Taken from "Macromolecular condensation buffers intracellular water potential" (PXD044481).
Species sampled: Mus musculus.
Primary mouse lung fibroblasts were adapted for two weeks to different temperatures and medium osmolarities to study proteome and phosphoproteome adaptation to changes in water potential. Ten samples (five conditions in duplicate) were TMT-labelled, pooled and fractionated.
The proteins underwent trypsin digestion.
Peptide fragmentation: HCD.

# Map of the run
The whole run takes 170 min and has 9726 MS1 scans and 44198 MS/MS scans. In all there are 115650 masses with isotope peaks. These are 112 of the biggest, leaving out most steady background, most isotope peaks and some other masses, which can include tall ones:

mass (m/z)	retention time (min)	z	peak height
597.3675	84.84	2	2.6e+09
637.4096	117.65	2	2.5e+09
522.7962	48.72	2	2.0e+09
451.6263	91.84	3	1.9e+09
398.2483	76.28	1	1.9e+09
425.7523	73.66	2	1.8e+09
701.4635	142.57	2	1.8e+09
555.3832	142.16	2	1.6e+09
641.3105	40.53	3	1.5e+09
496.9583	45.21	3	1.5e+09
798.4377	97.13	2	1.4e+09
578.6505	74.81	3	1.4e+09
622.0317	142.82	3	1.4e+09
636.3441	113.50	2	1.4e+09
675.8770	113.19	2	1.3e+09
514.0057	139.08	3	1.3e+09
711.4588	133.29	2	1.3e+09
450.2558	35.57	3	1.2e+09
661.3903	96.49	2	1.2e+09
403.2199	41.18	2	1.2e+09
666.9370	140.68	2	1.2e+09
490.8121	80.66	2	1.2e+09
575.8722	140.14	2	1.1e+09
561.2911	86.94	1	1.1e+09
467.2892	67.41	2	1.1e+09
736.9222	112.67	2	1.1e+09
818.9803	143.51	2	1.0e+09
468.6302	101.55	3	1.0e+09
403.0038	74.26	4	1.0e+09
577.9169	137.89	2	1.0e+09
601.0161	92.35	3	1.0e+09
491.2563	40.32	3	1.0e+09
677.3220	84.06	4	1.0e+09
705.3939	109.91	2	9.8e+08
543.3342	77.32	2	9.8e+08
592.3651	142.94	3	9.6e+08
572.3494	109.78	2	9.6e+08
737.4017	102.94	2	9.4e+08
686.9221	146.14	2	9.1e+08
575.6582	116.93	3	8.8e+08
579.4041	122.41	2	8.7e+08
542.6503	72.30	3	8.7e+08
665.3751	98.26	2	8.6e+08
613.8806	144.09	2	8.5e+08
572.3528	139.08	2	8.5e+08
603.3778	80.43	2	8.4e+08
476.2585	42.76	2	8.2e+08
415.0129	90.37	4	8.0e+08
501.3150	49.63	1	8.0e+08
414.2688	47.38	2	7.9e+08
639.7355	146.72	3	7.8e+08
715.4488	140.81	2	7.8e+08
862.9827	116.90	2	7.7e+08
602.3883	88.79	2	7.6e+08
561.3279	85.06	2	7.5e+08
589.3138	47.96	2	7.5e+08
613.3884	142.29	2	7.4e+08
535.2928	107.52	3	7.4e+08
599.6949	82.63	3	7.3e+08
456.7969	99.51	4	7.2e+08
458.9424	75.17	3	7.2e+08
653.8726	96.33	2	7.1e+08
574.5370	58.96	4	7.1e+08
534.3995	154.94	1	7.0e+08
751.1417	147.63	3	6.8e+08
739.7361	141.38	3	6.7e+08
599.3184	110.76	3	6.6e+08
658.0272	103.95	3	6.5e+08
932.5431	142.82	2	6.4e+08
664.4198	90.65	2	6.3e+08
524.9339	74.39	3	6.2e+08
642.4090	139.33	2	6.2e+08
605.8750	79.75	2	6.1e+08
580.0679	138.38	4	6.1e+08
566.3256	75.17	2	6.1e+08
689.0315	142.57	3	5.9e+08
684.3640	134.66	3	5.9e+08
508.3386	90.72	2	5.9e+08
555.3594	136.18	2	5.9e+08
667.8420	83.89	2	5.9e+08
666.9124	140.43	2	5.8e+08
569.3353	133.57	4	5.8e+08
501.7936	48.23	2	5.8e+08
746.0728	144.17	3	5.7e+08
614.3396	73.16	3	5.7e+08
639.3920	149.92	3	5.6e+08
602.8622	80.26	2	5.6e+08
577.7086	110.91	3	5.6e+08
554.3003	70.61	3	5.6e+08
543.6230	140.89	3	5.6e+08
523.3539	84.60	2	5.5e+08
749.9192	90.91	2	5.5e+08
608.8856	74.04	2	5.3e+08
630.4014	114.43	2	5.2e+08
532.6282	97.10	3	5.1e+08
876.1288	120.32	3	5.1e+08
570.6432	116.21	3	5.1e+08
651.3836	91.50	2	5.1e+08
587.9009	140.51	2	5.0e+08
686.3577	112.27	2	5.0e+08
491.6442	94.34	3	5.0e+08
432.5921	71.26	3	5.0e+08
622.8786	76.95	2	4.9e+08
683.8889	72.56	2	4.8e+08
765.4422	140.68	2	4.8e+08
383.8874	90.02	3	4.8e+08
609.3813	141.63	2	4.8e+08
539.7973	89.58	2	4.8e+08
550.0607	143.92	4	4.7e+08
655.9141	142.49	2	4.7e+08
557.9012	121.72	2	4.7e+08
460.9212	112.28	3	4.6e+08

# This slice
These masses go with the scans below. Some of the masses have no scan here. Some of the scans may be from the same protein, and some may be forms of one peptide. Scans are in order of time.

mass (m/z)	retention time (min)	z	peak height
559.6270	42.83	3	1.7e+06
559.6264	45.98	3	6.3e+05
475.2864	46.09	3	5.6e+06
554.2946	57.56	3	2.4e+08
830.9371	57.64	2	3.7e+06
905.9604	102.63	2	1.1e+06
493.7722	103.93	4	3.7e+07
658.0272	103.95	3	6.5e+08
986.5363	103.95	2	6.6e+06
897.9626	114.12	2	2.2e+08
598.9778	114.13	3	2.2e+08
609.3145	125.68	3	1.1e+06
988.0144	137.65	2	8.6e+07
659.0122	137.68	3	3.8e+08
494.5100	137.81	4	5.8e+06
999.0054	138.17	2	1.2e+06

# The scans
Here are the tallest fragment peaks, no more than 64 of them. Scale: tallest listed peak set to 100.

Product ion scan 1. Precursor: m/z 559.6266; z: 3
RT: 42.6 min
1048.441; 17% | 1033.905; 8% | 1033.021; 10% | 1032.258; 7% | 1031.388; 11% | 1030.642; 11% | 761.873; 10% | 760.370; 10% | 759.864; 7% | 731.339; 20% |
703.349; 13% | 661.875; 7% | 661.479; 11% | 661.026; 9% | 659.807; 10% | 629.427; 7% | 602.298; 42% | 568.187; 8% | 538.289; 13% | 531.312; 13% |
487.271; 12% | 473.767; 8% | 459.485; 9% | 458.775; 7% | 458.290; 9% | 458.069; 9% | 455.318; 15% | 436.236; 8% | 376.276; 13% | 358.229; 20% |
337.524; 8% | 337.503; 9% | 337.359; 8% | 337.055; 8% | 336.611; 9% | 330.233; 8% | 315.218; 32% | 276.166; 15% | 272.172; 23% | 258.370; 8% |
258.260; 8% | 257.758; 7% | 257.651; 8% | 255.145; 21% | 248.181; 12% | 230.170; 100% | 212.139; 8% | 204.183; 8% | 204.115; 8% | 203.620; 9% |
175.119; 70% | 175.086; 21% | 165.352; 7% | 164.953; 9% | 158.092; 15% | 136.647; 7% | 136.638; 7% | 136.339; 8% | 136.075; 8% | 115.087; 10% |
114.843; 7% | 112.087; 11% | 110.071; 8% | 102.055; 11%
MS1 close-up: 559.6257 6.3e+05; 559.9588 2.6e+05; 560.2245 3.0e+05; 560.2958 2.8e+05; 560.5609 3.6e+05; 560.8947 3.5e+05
Best match: (tmt)-QEDEW(ox)DK(tmt)PR (75%)
From: Prolyl 4-hydroxylase subunit alpha-1 (P4ha1, Q60715), if the peptide is right
Fragment matches:
m/z 175.119: y1
m/z 272.172: y2
m/z 629.427: y3
m/z 315.218: y3++
m/z 473.767: y5++
m/z 538.289: y6++
m/z 358.229: b1
m/z 487.271: b2
m/z 602.298: b3
m/z 731.339: b4
m/z 1048.441: b6
m/z 703.349: b7++
m/z 158.092: y1-NH3
m/z 255.145: y2-NH3
m/z 330.233: a1
m/z 102.055: E immonium
m/z 112.087: R-NH3 immonium
m/z 230.170: intact tag

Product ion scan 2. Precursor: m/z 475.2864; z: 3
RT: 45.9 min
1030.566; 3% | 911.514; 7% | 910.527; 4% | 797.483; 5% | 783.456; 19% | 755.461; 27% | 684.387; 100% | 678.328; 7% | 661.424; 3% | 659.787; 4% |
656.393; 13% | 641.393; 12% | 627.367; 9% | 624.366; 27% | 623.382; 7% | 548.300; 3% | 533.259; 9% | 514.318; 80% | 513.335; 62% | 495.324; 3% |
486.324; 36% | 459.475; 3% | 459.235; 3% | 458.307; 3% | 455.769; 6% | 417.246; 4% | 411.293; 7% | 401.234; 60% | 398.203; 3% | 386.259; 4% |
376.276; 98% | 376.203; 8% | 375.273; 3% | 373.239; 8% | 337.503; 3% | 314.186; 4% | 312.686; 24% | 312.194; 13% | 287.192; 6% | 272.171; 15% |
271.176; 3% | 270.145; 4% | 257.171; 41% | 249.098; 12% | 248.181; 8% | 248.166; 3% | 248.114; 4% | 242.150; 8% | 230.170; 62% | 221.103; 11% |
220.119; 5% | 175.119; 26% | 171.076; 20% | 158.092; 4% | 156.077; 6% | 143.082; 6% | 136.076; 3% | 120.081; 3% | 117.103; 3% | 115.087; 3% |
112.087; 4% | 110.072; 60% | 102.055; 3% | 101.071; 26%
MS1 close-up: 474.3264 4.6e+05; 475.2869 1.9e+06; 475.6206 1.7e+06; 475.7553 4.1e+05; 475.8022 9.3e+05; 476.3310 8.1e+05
Best match: (tmt)-GNLP(ox)GVQHK(tmt) (90%)
From: Prolyl 4-hydroxylase subunit alpha-1 (P4ha1, Q60715)
Fragment matches:
m/z 376.276: y1
m/z 513.335: y2
m/z 257.171: y2++
m/z 641.393: y3
m/z 797.483: y5
m/z 910.527: y6
m/z 455.769: y6++
m/z 287.192: b1
m/z 401.234: b2
m/z 514.318: b3
m/z 627.367: b4
m/z 684.387: b5
m/z 783.456: b6
m/z 911.514: b7
m/z 495.324: y2-H2O
m/z 623.382: y3-H2O
m/z 624.366: y3-NH3
m/z 312.686: y3-NH3++
m/z 1030.566: b8-H2O
m/z 373.239: a2
m/z 486.324: a3
m/z 656.393: a5
m/z 755.461: a6
m/z 143.082: internal-P(ox)G-CO
m/z 171.076: internal-P(ox)G
m/z 270.145: internal-P(ox)GV
m/z 398.203: internal-NLP(ox)G
m/z 101.071: Q immonium
m/z 110.072: H immonium
m/z 230.170: intact tag

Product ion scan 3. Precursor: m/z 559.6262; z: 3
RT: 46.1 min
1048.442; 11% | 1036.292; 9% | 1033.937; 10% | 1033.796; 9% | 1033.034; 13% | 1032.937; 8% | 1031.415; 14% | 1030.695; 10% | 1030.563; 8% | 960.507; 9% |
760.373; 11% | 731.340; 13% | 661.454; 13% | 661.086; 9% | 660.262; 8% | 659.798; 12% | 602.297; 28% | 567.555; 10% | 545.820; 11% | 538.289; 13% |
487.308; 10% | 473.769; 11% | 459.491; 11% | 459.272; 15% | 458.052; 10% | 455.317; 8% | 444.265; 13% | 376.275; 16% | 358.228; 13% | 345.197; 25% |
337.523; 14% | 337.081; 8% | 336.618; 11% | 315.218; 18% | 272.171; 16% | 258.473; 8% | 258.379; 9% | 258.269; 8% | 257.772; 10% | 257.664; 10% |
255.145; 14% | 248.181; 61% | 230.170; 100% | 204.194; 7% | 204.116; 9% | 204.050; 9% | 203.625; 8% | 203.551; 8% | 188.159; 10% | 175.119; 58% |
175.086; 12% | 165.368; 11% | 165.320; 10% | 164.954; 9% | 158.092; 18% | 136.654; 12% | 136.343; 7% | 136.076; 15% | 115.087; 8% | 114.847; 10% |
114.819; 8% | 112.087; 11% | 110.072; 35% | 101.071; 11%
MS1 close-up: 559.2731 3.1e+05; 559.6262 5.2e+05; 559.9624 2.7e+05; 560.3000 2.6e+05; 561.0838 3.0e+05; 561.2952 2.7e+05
Best match: (tmt)-QEDEW(ox)DK(tmt)PR (75%)
From: Prolyl 4-hydroxylase subunit alpha-1 (P4ha1, Q60715), if the peptide is right
Fragment matches:
m/z 175.119: y1
m/z 272.171: y2
m/z 315.218: y3++
m/z 473.769: y5++
m/z 538.289: y6++
m/z 358.228: b1
m/z 602.297: b3
m/z 731.340: b4
m/z 1048.442: b6
m/z 158.092: y1-NH3
m/z 255.145: y2-NH3
m/z 1031.415: b6-NH3
m/z 459.272: a2
m/z 101.071: Q immonium
m/z 112.087: R-NH3 immonium
m/z 230.170: intact tag

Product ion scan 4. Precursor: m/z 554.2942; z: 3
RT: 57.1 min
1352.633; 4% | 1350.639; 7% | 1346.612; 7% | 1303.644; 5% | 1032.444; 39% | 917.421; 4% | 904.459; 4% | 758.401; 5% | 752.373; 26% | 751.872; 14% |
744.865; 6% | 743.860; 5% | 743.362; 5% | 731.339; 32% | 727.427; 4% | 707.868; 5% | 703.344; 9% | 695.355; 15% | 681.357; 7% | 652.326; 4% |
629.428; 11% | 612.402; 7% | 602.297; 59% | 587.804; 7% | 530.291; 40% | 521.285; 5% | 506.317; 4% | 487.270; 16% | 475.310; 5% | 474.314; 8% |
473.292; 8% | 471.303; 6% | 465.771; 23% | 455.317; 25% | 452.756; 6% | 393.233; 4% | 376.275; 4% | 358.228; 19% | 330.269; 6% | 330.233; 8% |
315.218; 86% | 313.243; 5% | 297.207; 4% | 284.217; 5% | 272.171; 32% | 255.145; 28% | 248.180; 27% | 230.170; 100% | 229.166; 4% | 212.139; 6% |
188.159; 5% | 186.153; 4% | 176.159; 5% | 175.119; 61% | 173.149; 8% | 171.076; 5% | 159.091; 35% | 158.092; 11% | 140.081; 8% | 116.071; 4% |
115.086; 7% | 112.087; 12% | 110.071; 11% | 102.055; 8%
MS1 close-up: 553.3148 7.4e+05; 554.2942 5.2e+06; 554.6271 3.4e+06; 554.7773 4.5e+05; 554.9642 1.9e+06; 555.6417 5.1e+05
Best match: (tmt)-QEDEWDK(tmt)PR (99%)
From: Prolyl 4-hydroxylase subunit alpha-1 (P4ha1, Q60715)
Fragment matches:
m/z 175.119: y1
m/z 272.171: y2
m/z 629.428: y3
m/z 315.218: y3++
m/z 465.771: y5++
m/z 530.291: y6++
m/z 587.804: y7++
m/z 1303.644: y8
m/z 652.326: y8++
m/z 358.228: b1
m/z 487.270: b2
m/z 602.297: b3
m/z 731.339: b4
m/z 917.421: b5
m/z 1032.444: b6
m/z 695.355: b7++
m/z 158.092: y1-NH3
m/z 255.145: y2-NH3
m/z 612.402: y3-NH3
m/z 727.427: y4-NH3
m/z 521.285: y6-H2O++
m/z 330.233: a1
m/z 703.344: a4
m/z 455.317: internal-K(tmt)P
m/z 473.292: internal-DK(tmt)
m/z 102.055: E immonium
m/z 112.087: R-NH3 immonium
m/z 159.091: W immonium
m/z 230.170: intact tag

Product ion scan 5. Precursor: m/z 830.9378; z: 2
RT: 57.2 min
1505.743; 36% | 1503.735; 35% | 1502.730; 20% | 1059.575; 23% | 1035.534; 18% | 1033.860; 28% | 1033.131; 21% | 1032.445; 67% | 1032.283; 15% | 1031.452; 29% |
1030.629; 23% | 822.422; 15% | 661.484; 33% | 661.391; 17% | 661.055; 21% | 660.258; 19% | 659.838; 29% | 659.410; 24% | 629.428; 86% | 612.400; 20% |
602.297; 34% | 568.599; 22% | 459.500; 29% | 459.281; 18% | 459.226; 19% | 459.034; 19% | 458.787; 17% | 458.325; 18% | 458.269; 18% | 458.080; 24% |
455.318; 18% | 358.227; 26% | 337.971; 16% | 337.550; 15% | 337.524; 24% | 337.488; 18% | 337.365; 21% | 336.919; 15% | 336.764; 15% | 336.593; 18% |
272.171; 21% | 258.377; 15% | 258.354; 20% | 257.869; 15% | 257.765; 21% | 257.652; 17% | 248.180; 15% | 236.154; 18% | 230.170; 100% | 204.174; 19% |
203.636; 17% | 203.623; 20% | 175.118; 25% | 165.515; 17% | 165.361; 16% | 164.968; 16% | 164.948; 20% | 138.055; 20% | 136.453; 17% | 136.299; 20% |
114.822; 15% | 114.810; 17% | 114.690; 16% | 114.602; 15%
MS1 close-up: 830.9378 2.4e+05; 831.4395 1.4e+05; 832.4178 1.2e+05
Same neutral mass as scan 4, in a different charge state and at about the same time. The peaks in common include that scan's b1, b3, b6, y1, y2 and y3.
Best match: (tmt)-QEDEWDK(tmt)PR (99%)
From: Prolyl 4-hydroxylase subunit alpha-1 (P4ha1, Q60715)
Fragment matches:
m/z 175.118: y1
m/z 272.171: y2
m/z 629.428: y3
m/z 1059.575: y6
m/z 358.227: b1
m/z 602.297: b3
m/z 1032.445: b6
m/z 612.400: y3-NH3
m/z 822.422: prec-NH3++
m/z 230.170: intact tag

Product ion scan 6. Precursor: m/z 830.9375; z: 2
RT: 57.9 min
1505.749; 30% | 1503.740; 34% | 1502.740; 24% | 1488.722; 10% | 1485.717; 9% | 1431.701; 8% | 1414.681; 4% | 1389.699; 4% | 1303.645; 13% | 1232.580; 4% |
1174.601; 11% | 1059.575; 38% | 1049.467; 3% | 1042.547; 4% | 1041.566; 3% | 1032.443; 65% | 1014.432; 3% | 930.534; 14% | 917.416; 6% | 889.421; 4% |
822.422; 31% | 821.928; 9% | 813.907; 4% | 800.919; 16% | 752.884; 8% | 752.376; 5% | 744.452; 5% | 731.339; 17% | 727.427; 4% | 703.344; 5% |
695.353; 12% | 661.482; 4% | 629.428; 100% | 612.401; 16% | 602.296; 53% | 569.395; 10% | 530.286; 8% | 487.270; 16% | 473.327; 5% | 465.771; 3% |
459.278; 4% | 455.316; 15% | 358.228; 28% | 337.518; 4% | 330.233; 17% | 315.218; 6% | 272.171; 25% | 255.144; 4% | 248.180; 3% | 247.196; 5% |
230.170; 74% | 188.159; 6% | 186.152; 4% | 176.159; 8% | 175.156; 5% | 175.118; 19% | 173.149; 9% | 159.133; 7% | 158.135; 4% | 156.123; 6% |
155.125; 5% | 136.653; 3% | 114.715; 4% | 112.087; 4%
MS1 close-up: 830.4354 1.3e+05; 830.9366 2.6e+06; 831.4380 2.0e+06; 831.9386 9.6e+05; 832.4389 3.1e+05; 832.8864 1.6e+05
Same neutral mass as scan 4, at another charge. The peaks in common include scan 4's b6, b7++, y1, y2, y3, y5++, y6++ and y8.
Best match: (tmt)-QEDEWDK(tmt)PR (99%)
From: Prolyl 4-hydroxylase subunit alpha-1 (P4ha1, Q60715)
Fragment matches:
m/z 175.118: y1
m/z 272.171: y2
m/z 629.428: y3
m/z 744.452: y4
m/z 930.534: y5
m/z 465.771: y5++
m/z 1059.575: y6
m/z 530.286: y6++
m/z 1174.601: y7
m/z 1303.645: y8
m/z 358.228: b1
m/z 487.270: b2
m/z 602.296: b3
m/z 731.339: b4
m/z 917.416: b5
m/z 1032.443: b6
m/z 1389.699: b7
m/z 695.353: b7++
m/z 255.144: y2-NH3
m/z 612.401: y3-NH3
m/z 727.427: y4-NH3
m/z 1041.566: y6-H2O
m/z 1042.547: y6-NH3
m/z 1014.432: b6-H2O
m/z 330.233: a1
m/z 459.278: a2
m/z 703.344: a4
m/z 889.421: a5
m/z 821.928: prec-H2O++
m/z 822.422: prec-NH3++
m/z 455.316: internal-K(tmt)P
m/z 112.087: R-NH3 immonium
m/z 230.170: intact tag

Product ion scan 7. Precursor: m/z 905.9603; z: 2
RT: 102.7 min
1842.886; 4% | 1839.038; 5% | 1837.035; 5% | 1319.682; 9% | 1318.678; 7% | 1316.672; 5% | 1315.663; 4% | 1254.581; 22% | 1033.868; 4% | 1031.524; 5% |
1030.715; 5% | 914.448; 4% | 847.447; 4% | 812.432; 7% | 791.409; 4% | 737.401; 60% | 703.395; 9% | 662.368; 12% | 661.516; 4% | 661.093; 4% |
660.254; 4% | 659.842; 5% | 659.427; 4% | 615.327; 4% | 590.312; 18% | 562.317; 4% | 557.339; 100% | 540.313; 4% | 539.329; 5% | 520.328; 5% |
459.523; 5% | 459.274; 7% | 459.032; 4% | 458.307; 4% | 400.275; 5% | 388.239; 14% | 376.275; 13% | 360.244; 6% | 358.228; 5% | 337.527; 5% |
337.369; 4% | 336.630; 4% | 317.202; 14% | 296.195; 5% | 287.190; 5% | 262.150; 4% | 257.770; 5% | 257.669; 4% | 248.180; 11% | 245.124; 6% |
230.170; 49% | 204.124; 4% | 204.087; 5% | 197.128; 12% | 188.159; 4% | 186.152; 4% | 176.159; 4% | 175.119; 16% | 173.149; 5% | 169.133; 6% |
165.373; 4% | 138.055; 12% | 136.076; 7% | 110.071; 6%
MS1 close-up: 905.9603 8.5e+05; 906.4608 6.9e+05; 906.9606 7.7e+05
Best match: (tmt)-SAW(ox)LSGYEDPVVSR (90%)
From: Prolyl 4-hydroxylase subunit alpha-1 (P4ha1, Q60715)
Fragment matches:
m/z 175.119: y1
m/z 262.150: y2
m/z 557.339: y5
m/z 317.202: b1
m/z 388.239: b2
m/z 590.312: b3
m/z 703.395: b4
m/z 847.447: b6
m/z 1254.581: b9
m/z 245.124: y2-NH3
m/z 539.329: y5-H2O
m/z 540.313: y5-NH3
m/z 360.244: a2
m/z 562.317: a3
m/z 296.195: internal-PVV
m/z 136.076: Y immonium
m/z 230.170: intact tag

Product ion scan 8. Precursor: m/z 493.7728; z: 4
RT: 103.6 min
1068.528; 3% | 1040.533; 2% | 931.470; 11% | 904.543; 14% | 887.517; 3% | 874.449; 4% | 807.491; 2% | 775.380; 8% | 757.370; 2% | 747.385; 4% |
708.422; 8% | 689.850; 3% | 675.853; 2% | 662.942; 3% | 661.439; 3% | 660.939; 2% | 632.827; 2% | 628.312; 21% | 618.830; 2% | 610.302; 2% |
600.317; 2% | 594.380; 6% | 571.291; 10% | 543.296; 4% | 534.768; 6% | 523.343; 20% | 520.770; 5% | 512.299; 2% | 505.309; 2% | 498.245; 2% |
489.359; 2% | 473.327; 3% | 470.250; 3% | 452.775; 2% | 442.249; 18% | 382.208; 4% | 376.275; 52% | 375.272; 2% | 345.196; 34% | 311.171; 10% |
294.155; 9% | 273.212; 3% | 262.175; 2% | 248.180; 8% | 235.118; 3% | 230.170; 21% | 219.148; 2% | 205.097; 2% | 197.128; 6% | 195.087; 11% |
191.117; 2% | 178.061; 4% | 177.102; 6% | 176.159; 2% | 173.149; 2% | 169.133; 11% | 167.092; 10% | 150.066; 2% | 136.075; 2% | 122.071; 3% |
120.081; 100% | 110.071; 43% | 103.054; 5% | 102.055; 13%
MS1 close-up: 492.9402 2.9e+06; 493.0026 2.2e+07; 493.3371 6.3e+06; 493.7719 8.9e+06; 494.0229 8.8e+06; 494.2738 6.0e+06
Best match: (tmt)-DPEGFVGHPVNAFK(tmt) (99%)
From: Prolyl 4-hydroxylase subunit alpha-1 (P4ha1, Q60715)
Fragment matches:
m/z 376.275: y1
m/z 523.343: y2
m/z 262.175: y2++
m/z 594.380: y3
m/z 708.422: y4
m/z 807.491: y5
m/z 904.543: y6
m/z 452.775: y6++
m/z 543.296: y13+++
m/z 345.196: b1
m/z 442.249: b2
m/z 571.291: b3
m/z 628.312: b4
m/z 775.380: b5
m/z 874.449: b6
m/z 931.470: b7
m/z 1068.528: b8
m/z 534.768: b8++
m/z 632.827: b10++
m/z 689.850: b11++
m/z 887.517: y6-NH3
m/z 610.302: b4-H2O
m/z 757.370: b5-H2O
m/z 600.317: a4
m/z 747.385: a5
m/z 1040.533: a8
m/z 167.092: internal-GH-CO
m/z 169.133: internal-PV-CO
m/z 177.102: internal-GF-CO
m/z 195.087: internal-GH
m/z 197.128: internal-PV
m/z 205.097: internal-GF
m/z 235.118: internal-HP
m/z 294.155: internal-VGH
m/z 311.171: internal-PVN
m/z 382.208: internal-PVNA
m/z 102.055: E immonium
m/z 110.071: H immonium
m/z 120.081: F immonium
m/z 230.170: intact tag

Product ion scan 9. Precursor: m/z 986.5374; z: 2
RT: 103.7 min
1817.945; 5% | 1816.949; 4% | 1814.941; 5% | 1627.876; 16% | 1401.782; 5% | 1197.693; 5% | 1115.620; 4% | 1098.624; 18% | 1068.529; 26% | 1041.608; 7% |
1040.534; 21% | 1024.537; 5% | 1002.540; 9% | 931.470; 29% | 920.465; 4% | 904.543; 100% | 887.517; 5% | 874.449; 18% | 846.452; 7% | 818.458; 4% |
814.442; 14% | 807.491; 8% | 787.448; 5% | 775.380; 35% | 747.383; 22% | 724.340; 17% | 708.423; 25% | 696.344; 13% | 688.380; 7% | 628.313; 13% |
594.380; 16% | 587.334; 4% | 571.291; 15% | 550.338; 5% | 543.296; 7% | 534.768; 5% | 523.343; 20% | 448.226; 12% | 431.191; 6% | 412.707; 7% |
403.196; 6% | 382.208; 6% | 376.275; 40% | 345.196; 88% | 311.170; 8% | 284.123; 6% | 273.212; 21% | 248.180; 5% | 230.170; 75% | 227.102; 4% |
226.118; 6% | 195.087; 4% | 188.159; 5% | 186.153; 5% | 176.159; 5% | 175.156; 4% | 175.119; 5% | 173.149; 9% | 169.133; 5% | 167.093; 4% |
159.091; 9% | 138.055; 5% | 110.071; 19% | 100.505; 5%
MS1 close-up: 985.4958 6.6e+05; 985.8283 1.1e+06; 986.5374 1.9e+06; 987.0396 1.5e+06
Same neutral mass as scan 8, in a different charge state and at about the same time. The peaks in common include that scan's b8, b8++, y1, y2, y3, y4, y5 and y6.
Best match: (tmt)-DPEGFVGHPVNAFK(tmt) (99%)
From: Prolyl 4-hydroxylase subunit alpha-1 (P4ha1, Q60715)
Fragment matches:
m/z 376.275: y1
m/z 523.343: y2
m/z 594.380: y3
m/z 708.423: y4
m/z 807.491: y5
m/z 904.543: y6
m/z 1041.608: y7
m/z 1098.624: y8
m/z 1197.693: y9
m/z 1401.782: y11
m/z 1627.876: y13
m/z 814.442: y13++
m/z 345.196: b1
m/z 571.291: b3
m/z 628.313: b4
m/z 775.380: b5
m/z 874.449: b6
m/z 931.470: b7
m/z 1068.529: b8
m/z 534.768: b8++
m/z 887.517: y6-NH3
m/z 543.296: a3
m/z 747.383: a5
m/z 846.452: a6
m/z 1040.534: a8
m/z 167.093: internal-GH-CO
m/z 195.087: internal-GH
m/z 227.102: internal-PE
m/z 284.123: internal-PEG
m/z 311.170: internal-PVN
m/z 382.208: internal-PVNA
m/z 431.191: internal-PEGF
m/z 448.226: internal-HPVN
m/z 110.071: H immonium
m/z 230.170: intact tag

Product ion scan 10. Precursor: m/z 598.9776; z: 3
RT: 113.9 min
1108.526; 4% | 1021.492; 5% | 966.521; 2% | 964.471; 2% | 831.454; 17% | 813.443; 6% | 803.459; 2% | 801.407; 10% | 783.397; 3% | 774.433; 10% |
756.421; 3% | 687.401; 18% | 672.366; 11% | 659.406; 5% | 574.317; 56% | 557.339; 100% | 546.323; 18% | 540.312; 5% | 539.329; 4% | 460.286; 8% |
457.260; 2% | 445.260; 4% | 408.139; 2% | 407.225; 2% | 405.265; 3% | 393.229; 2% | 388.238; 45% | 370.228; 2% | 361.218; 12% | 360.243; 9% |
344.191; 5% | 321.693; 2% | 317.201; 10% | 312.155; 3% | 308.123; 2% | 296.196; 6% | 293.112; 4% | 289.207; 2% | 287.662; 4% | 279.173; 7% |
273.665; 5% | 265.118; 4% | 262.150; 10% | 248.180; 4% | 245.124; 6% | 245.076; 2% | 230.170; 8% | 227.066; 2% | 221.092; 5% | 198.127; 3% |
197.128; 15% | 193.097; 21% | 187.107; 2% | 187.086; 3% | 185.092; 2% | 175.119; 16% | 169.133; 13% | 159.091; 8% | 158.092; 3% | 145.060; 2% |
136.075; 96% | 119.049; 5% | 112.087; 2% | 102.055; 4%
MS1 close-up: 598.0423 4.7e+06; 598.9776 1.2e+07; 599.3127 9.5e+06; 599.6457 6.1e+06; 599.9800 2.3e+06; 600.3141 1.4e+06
Against scan 7, this peptide measures about 16.00 Da lighter. Recurring here: that scan's b1, b2, y1, y2 and y5. Shifted by that mass: that scan's b3 to 574.317, b4 to 687.401, b6 to 831.454.
Best match: (tmt)-SAWLSGYEDPVVSR (99%)
From: Prolyl 4-hydroxylase subunit alpha-1 (P4ha1, Q60715)
Fragment matches:
m/z 175.119: y1
m/z 262.150: y2
m/z 361.218: y3
m/z 460.286: y4
m/z 557.339: y5
m/z 279.173: y5++
m/z 672.366: y6
m/z 801.407: y7
m/z 964.471: y8
m/z 1021.492: y9
m/z 1108.526: y10
m/z 317.201: b1
m/z 388.238: b2
m/z 574.317: b3
m/z 687.401: b4
m/z 774.433: b5
m/z 831.454: b6
m/z 158.092: y1-NH3
m/z 245.124: y2-NH3
m/z 344.191: y3-NH3
m/z 539.329: y5-H2O
m/z 540.312: y5-NH3
m/z 783.397: y7-H2O
m/z 370.228: b2-H2O
m/z 756.421: b5-H2O
m/z 813.443: b6-H2O
m/z 289.207: a1
m/z 360.243: a2
m/z 546.323: a3
m/z 659.406: a4
m/z 803.459: a6
m/z 145.060: internal-SG
m/z 169.133: internal-PV-CO
m/z 187.107: internal-VS
m/z 193.097: internal-GY-CO
m/z 197.128: internal-PV
m/z 221.092: internal-GY
m/z 227.066: internal-ED-H2O
m/z 245.076: internal-ED
m/z 265.118: internal-YE-CO
m/z 293.112: internal-YE
m/z 296.196: internal-PVV
m/z 308.123: internal-SGY
m/z 312.155: internal-DPV
m/z 408.139: internal-YED
m/z 102.055: E immonium
m/z 112.087: R-NH3 immonium
m/z 136.075: Y immonium
m/z 159.091: W immonium
m/z 230.170: intact tag

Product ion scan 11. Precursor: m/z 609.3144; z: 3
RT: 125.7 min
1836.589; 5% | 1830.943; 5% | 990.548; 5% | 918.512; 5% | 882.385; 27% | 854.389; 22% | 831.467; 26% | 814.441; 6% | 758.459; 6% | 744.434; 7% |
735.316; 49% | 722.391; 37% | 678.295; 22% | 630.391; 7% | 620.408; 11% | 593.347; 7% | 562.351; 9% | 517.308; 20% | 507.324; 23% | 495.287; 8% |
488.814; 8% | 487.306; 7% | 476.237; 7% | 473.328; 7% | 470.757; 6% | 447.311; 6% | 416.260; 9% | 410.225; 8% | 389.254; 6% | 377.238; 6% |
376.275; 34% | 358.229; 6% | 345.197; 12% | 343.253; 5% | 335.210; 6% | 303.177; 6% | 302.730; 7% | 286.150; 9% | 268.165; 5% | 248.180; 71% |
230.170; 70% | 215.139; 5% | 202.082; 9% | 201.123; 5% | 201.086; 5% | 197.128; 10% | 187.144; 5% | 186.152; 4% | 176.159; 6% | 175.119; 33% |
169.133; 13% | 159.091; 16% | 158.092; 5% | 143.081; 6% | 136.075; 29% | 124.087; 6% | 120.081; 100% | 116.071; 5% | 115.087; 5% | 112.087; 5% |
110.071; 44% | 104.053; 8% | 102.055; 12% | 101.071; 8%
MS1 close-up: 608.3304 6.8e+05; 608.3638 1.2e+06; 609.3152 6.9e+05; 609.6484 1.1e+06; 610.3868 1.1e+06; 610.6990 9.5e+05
Best match: (tmt)-DMSDGFISNLTIQR (99%)
From: Prolyl 4-hydroxylase subunit alpha-1 (P4ha1, Q60715)
Fragment matches:
m/z 175.119: y1
m/z 303.177: y2
m/z 416.260: y3
m/z 517.308: y4
m/z 630.391: y5
m/z 744.434: y6
m/z 831.467: y7
m/z 345.197: b1
m/z 476.237: b2
m/z 678.295: b4
m/z 735.316: b5
m/z 882.385: b6
m/z 158.092: y1-NH3
m/z 286.150: y2-NH3
m/z 814.441: y7-NH3
m/z 854.389: a6
m/z 101.071: Q immonium
m/z 104.053: M immonium
m/z 112.087: R-NH3 immonium
m/z 120.081: F immonium
m/z 230.170: intact tag

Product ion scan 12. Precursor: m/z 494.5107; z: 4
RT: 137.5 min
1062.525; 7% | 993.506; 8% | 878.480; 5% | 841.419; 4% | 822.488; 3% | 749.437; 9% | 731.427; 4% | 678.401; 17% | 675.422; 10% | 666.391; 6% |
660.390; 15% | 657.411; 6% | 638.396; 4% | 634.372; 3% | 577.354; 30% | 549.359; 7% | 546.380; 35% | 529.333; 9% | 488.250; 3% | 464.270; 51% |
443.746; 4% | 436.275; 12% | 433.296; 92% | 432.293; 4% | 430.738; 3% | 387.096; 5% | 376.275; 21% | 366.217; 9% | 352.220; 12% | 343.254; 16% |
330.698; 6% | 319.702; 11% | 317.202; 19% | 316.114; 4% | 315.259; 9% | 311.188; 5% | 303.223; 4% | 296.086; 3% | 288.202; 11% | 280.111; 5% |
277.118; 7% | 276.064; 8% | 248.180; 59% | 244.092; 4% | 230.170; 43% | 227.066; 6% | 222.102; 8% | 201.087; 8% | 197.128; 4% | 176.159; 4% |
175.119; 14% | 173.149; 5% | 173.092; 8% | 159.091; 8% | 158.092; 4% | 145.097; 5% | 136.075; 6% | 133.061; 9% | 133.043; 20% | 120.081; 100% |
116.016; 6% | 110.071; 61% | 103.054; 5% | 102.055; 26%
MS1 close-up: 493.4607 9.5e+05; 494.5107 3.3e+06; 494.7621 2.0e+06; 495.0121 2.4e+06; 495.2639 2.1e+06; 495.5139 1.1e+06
Best match: (tmt)-SFLTAEDC(cam)FELGK(tmt) (99%)
From: Prolyl 4-hydroxylase subunit alpha-1 (P4ha1, Q60715)
Fragment matches:
m/z 376.275: y1
m/z 433.296: y2
m/z 546.380: y3
m/z 675.422: y4
m/z 822.488: y5
m/z 317.202: b1
m/z 464.270: b2
m/z 577.354: b3
m/z 678.401: b4
m/z 749.437: b5
m/z 878.480: b6
m/z 993.506: b7
m/z 657.411: y4-H2O
m/z 660.390: b4-H2O
m/z 731.427: b5-H2O
m/z 436.275: a2
m/z 549.359: a3
m/z 145.097: internal-TA-CO
m/z 173.092: internal-TA
m/z 201.087: internal-AE
m/z 276.064: internal-DC(cam)
m/z 277.118: internal-FE
m/z 316.114: internal-AED
m/z 102.055: E immonium
m/z 120.081: F immonium
m/z 133.043: C(cam) immonium
m/z 230.170: intact tag

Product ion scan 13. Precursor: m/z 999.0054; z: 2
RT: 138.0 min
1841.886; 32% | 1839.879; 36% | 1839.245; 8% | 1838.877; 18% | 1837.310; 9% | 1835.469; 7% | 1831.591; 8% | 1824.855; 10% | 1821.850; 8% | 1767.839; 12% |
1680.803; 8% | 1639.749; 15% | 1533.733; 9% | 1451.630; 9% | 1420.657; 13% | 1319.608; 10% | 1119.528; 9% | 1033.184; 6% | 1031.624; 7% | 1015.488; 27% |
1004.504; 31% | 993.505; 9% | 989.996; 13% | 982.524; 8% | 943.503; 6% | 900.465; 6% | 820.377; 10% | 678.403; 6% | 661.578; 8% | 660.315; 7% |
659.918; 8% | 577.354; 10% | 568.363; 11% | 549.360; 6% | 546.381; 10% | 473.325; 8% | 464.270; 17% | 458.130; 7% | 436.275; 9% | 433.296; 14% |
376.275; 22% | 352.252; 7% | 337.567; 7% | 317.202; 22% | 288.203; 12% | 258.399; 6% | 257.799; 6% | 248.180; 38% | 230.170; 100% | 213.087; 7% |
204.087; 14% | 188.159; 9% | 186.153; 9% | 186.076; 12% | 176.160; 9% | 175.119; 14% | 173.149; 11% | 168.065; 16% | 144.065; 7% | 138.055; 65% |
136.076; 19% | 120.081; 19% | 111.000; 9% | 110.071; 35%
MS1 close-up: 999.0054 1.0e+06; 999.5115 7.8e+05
Against scan 12, the neutral mass is about 21.98 Da heavier. Shared peaks include that scan's b1, b2, b3, b4, y1, y2 and y3. Shifted by that mass: that scan's b7 to 1015.488.
Best match: (tmt)-SFLTAEDC(cam)FELGK(tmt) with a sodium ion in place of a proton (+21.982 Da) (unlocalised) (90%)
From: Prolyl 4-hydroxylase subunit alpha-1 (P4ha1, Q60715)
Fragment matches:
m/z 376.275: y1
m/z 433.296: y2
m/z 546.381: y3
m/z 982.524: y6
m/z 1119.528: y7
m/z 1319.608: y9
m/z 1420.657: y10
m/z 1533.733: y11
m/z 1680.803: y12
m/z 317.202: b1
m/z 464.270: b2
m/z 577.354: b3
m/z 678.403: b4
m/z 1015.488: b7
m/z 1451.630: b10
m/z 436.275: a2
m/z 549.360: a3
m/z 989.996: prec-H2O++
m/z 120.081: F immonium
m/z 230.170: intact tag

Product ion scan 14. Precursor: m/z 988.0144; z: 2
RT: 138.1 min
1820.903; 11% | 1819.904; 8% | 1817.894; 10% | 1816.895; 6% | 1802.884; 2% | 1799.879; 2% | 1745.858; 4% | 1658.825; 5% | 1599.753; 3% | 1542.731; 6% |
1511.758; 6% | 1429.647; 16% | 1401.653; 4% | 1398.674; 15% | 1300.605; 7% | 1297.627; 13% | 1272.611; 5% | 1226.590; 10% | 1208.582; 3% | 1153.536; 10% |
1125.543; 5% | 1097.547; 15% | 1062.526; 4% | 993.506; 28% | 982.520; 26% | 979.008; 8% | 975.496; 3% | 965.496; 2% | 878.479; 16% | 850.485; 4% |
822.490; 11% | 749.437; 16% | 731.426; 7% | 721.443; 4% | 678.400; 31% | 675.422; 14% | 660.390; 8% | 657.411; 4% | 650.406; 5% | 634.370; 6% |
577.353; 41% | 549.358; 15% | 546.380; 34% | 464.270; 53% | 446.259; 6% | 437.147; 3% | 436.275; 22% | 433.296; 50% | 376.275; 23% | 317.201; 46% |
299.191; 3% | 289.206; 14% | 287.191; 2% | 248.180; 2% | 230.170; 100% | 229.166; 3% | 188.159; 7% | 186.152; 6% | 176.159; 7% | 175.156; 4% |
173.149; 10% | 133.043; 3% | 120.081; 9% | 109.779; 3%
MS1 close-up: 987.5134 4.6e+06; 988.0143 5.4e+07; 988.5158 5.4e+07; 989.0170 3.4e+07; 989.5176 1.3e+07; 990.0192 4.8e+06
Same neutral mass as scan 12, at another charge. Shared peaks include scan 12's b5, b6, b7, y1, y2, y3, y4 and y5.
Best match: (tmt)-SFLTAEDC(cam)FELGK(tmt) (99%)
From: Prolyl 4-hydroxylase subunit alpha-1 (P4ha1, Q60715)
Fragment matches:
m/z 376.275: y1
m/z 433.296: y2
m/z 546.380: y3
m/z 675.422: y4
m/z 822.490: y5
m/z 982.520: y6
m/z 1097.547: y7
m/z 1226.590: y8
m/z 1297.627: y9
m/z 1398.674: y10
m/z 1511.758: y11
m/z 1658.825: y12
m/z 317.201: b1
m/z 464.270: b2
m/z 577.353: b3
m/z 678.400: b4
m/z 749.437: b5
m/z 878.479: b6
m/z 993.506: b7
m/z 1153.536: b8
m/z 1300.605: b9
m/z 1429.647: b10
m/z 1542.731: b11
m/z 1599.753: b12
m/z 657.411: y4-H2O
m/z 965.496: y6-NH3
m/z 1208.582: y8-H2O
m/z 446.259: b2-H2O
m/z 660.390: b4-H2O
m/z 731.426: b5-H2O
m/z 975.496: b7-H2O
m/z 289.206: a1
m/z 436.275: a2
m/z 549.358: a3
m/z 650.406: a4
m/z 721.443: a5
m/z 850.485: a6
m/z 1125.543: a8
m/z 1272.611: a9
m/z 1401.653: a10
m/z 979.008: prec-H2O++
m/z 437.147: internal-C(cam)FE
m/z 120.081: F immonium
m/z 133.043: C(cam) immonium
m/z 230.170: intact tag

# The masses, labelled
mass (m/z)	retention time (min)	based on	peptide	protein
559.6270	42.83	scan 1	(tmt)-QEDEW(ox)DK(tmt)PR (uncertain)	P4ha1, if the peptide is right
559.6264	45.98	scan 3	(tmt)-QEDEW(ox)DK(tmt)PR (uncertain)	P4ha1, if the peptide is right
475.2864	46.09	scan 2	(tmt)-GNLP(ox)GVQHK(tmt)	P4ha1
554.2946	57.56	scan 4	(tmt)-QEDEWDK(tmt)PR	P4ha1
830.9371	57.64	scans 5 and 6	(tmt)-QEDEWDK(tmt)PR	P4ha1
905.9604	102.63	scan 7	(tmt)-SAW(ox)LSGYEDPVVSR	P4ha1
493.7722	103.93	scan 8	(tmt)-DPEGFVGHPVNAFK(tmt)	P4ha1
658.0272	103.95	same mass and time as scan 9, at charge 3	(tmt)-DPEGFVGHPVNAFK(tmt)	P4ha1
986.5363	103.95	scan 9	(tmt)-DPEGFVGHPVNAFK(tmt)	P4ha1
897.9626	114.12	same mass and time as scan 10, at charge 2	(tmt)-SAWLSGYEDPVVSR	P4ha1
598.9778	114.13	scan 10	(tmt)-SAWLSGYEDPVVSR	P4ha1
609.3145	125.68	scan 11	(tmt)-DMSDGFISNLTIQR	P4ha1
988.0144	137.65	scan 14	(tmt)-SFLTAEDC(cam)FELGK(tmt)	P4ha1
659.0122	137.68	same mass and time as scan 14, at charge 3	(tmt)-SFLTAEDC(cam)FELGK(tmt)	P4ha1
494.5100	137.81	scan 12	(tmt)-SFLTAEDC(cam)FELGK(tmt)	P4ha1
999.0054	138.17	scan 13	(tmt)-SFLTAEDC(cam)FELGK(tmt), carrying a sodium ion in place of a proton (+21.982 Da) at an undetermined site	P4ha1

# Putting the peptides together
- Scans 2, 4, 5, 6, 7, 8, 9, 10, 11, 12, 13 and 14: 6 peptides of Prolyl 4-hydroxylase subunit alpha-1 (P4ha1, Q60715). These scans cover residues 73-86, 105-118, 151-172, 328-336 and 383-396 of its 534 residues. Scans 1 and 3 may belong here too.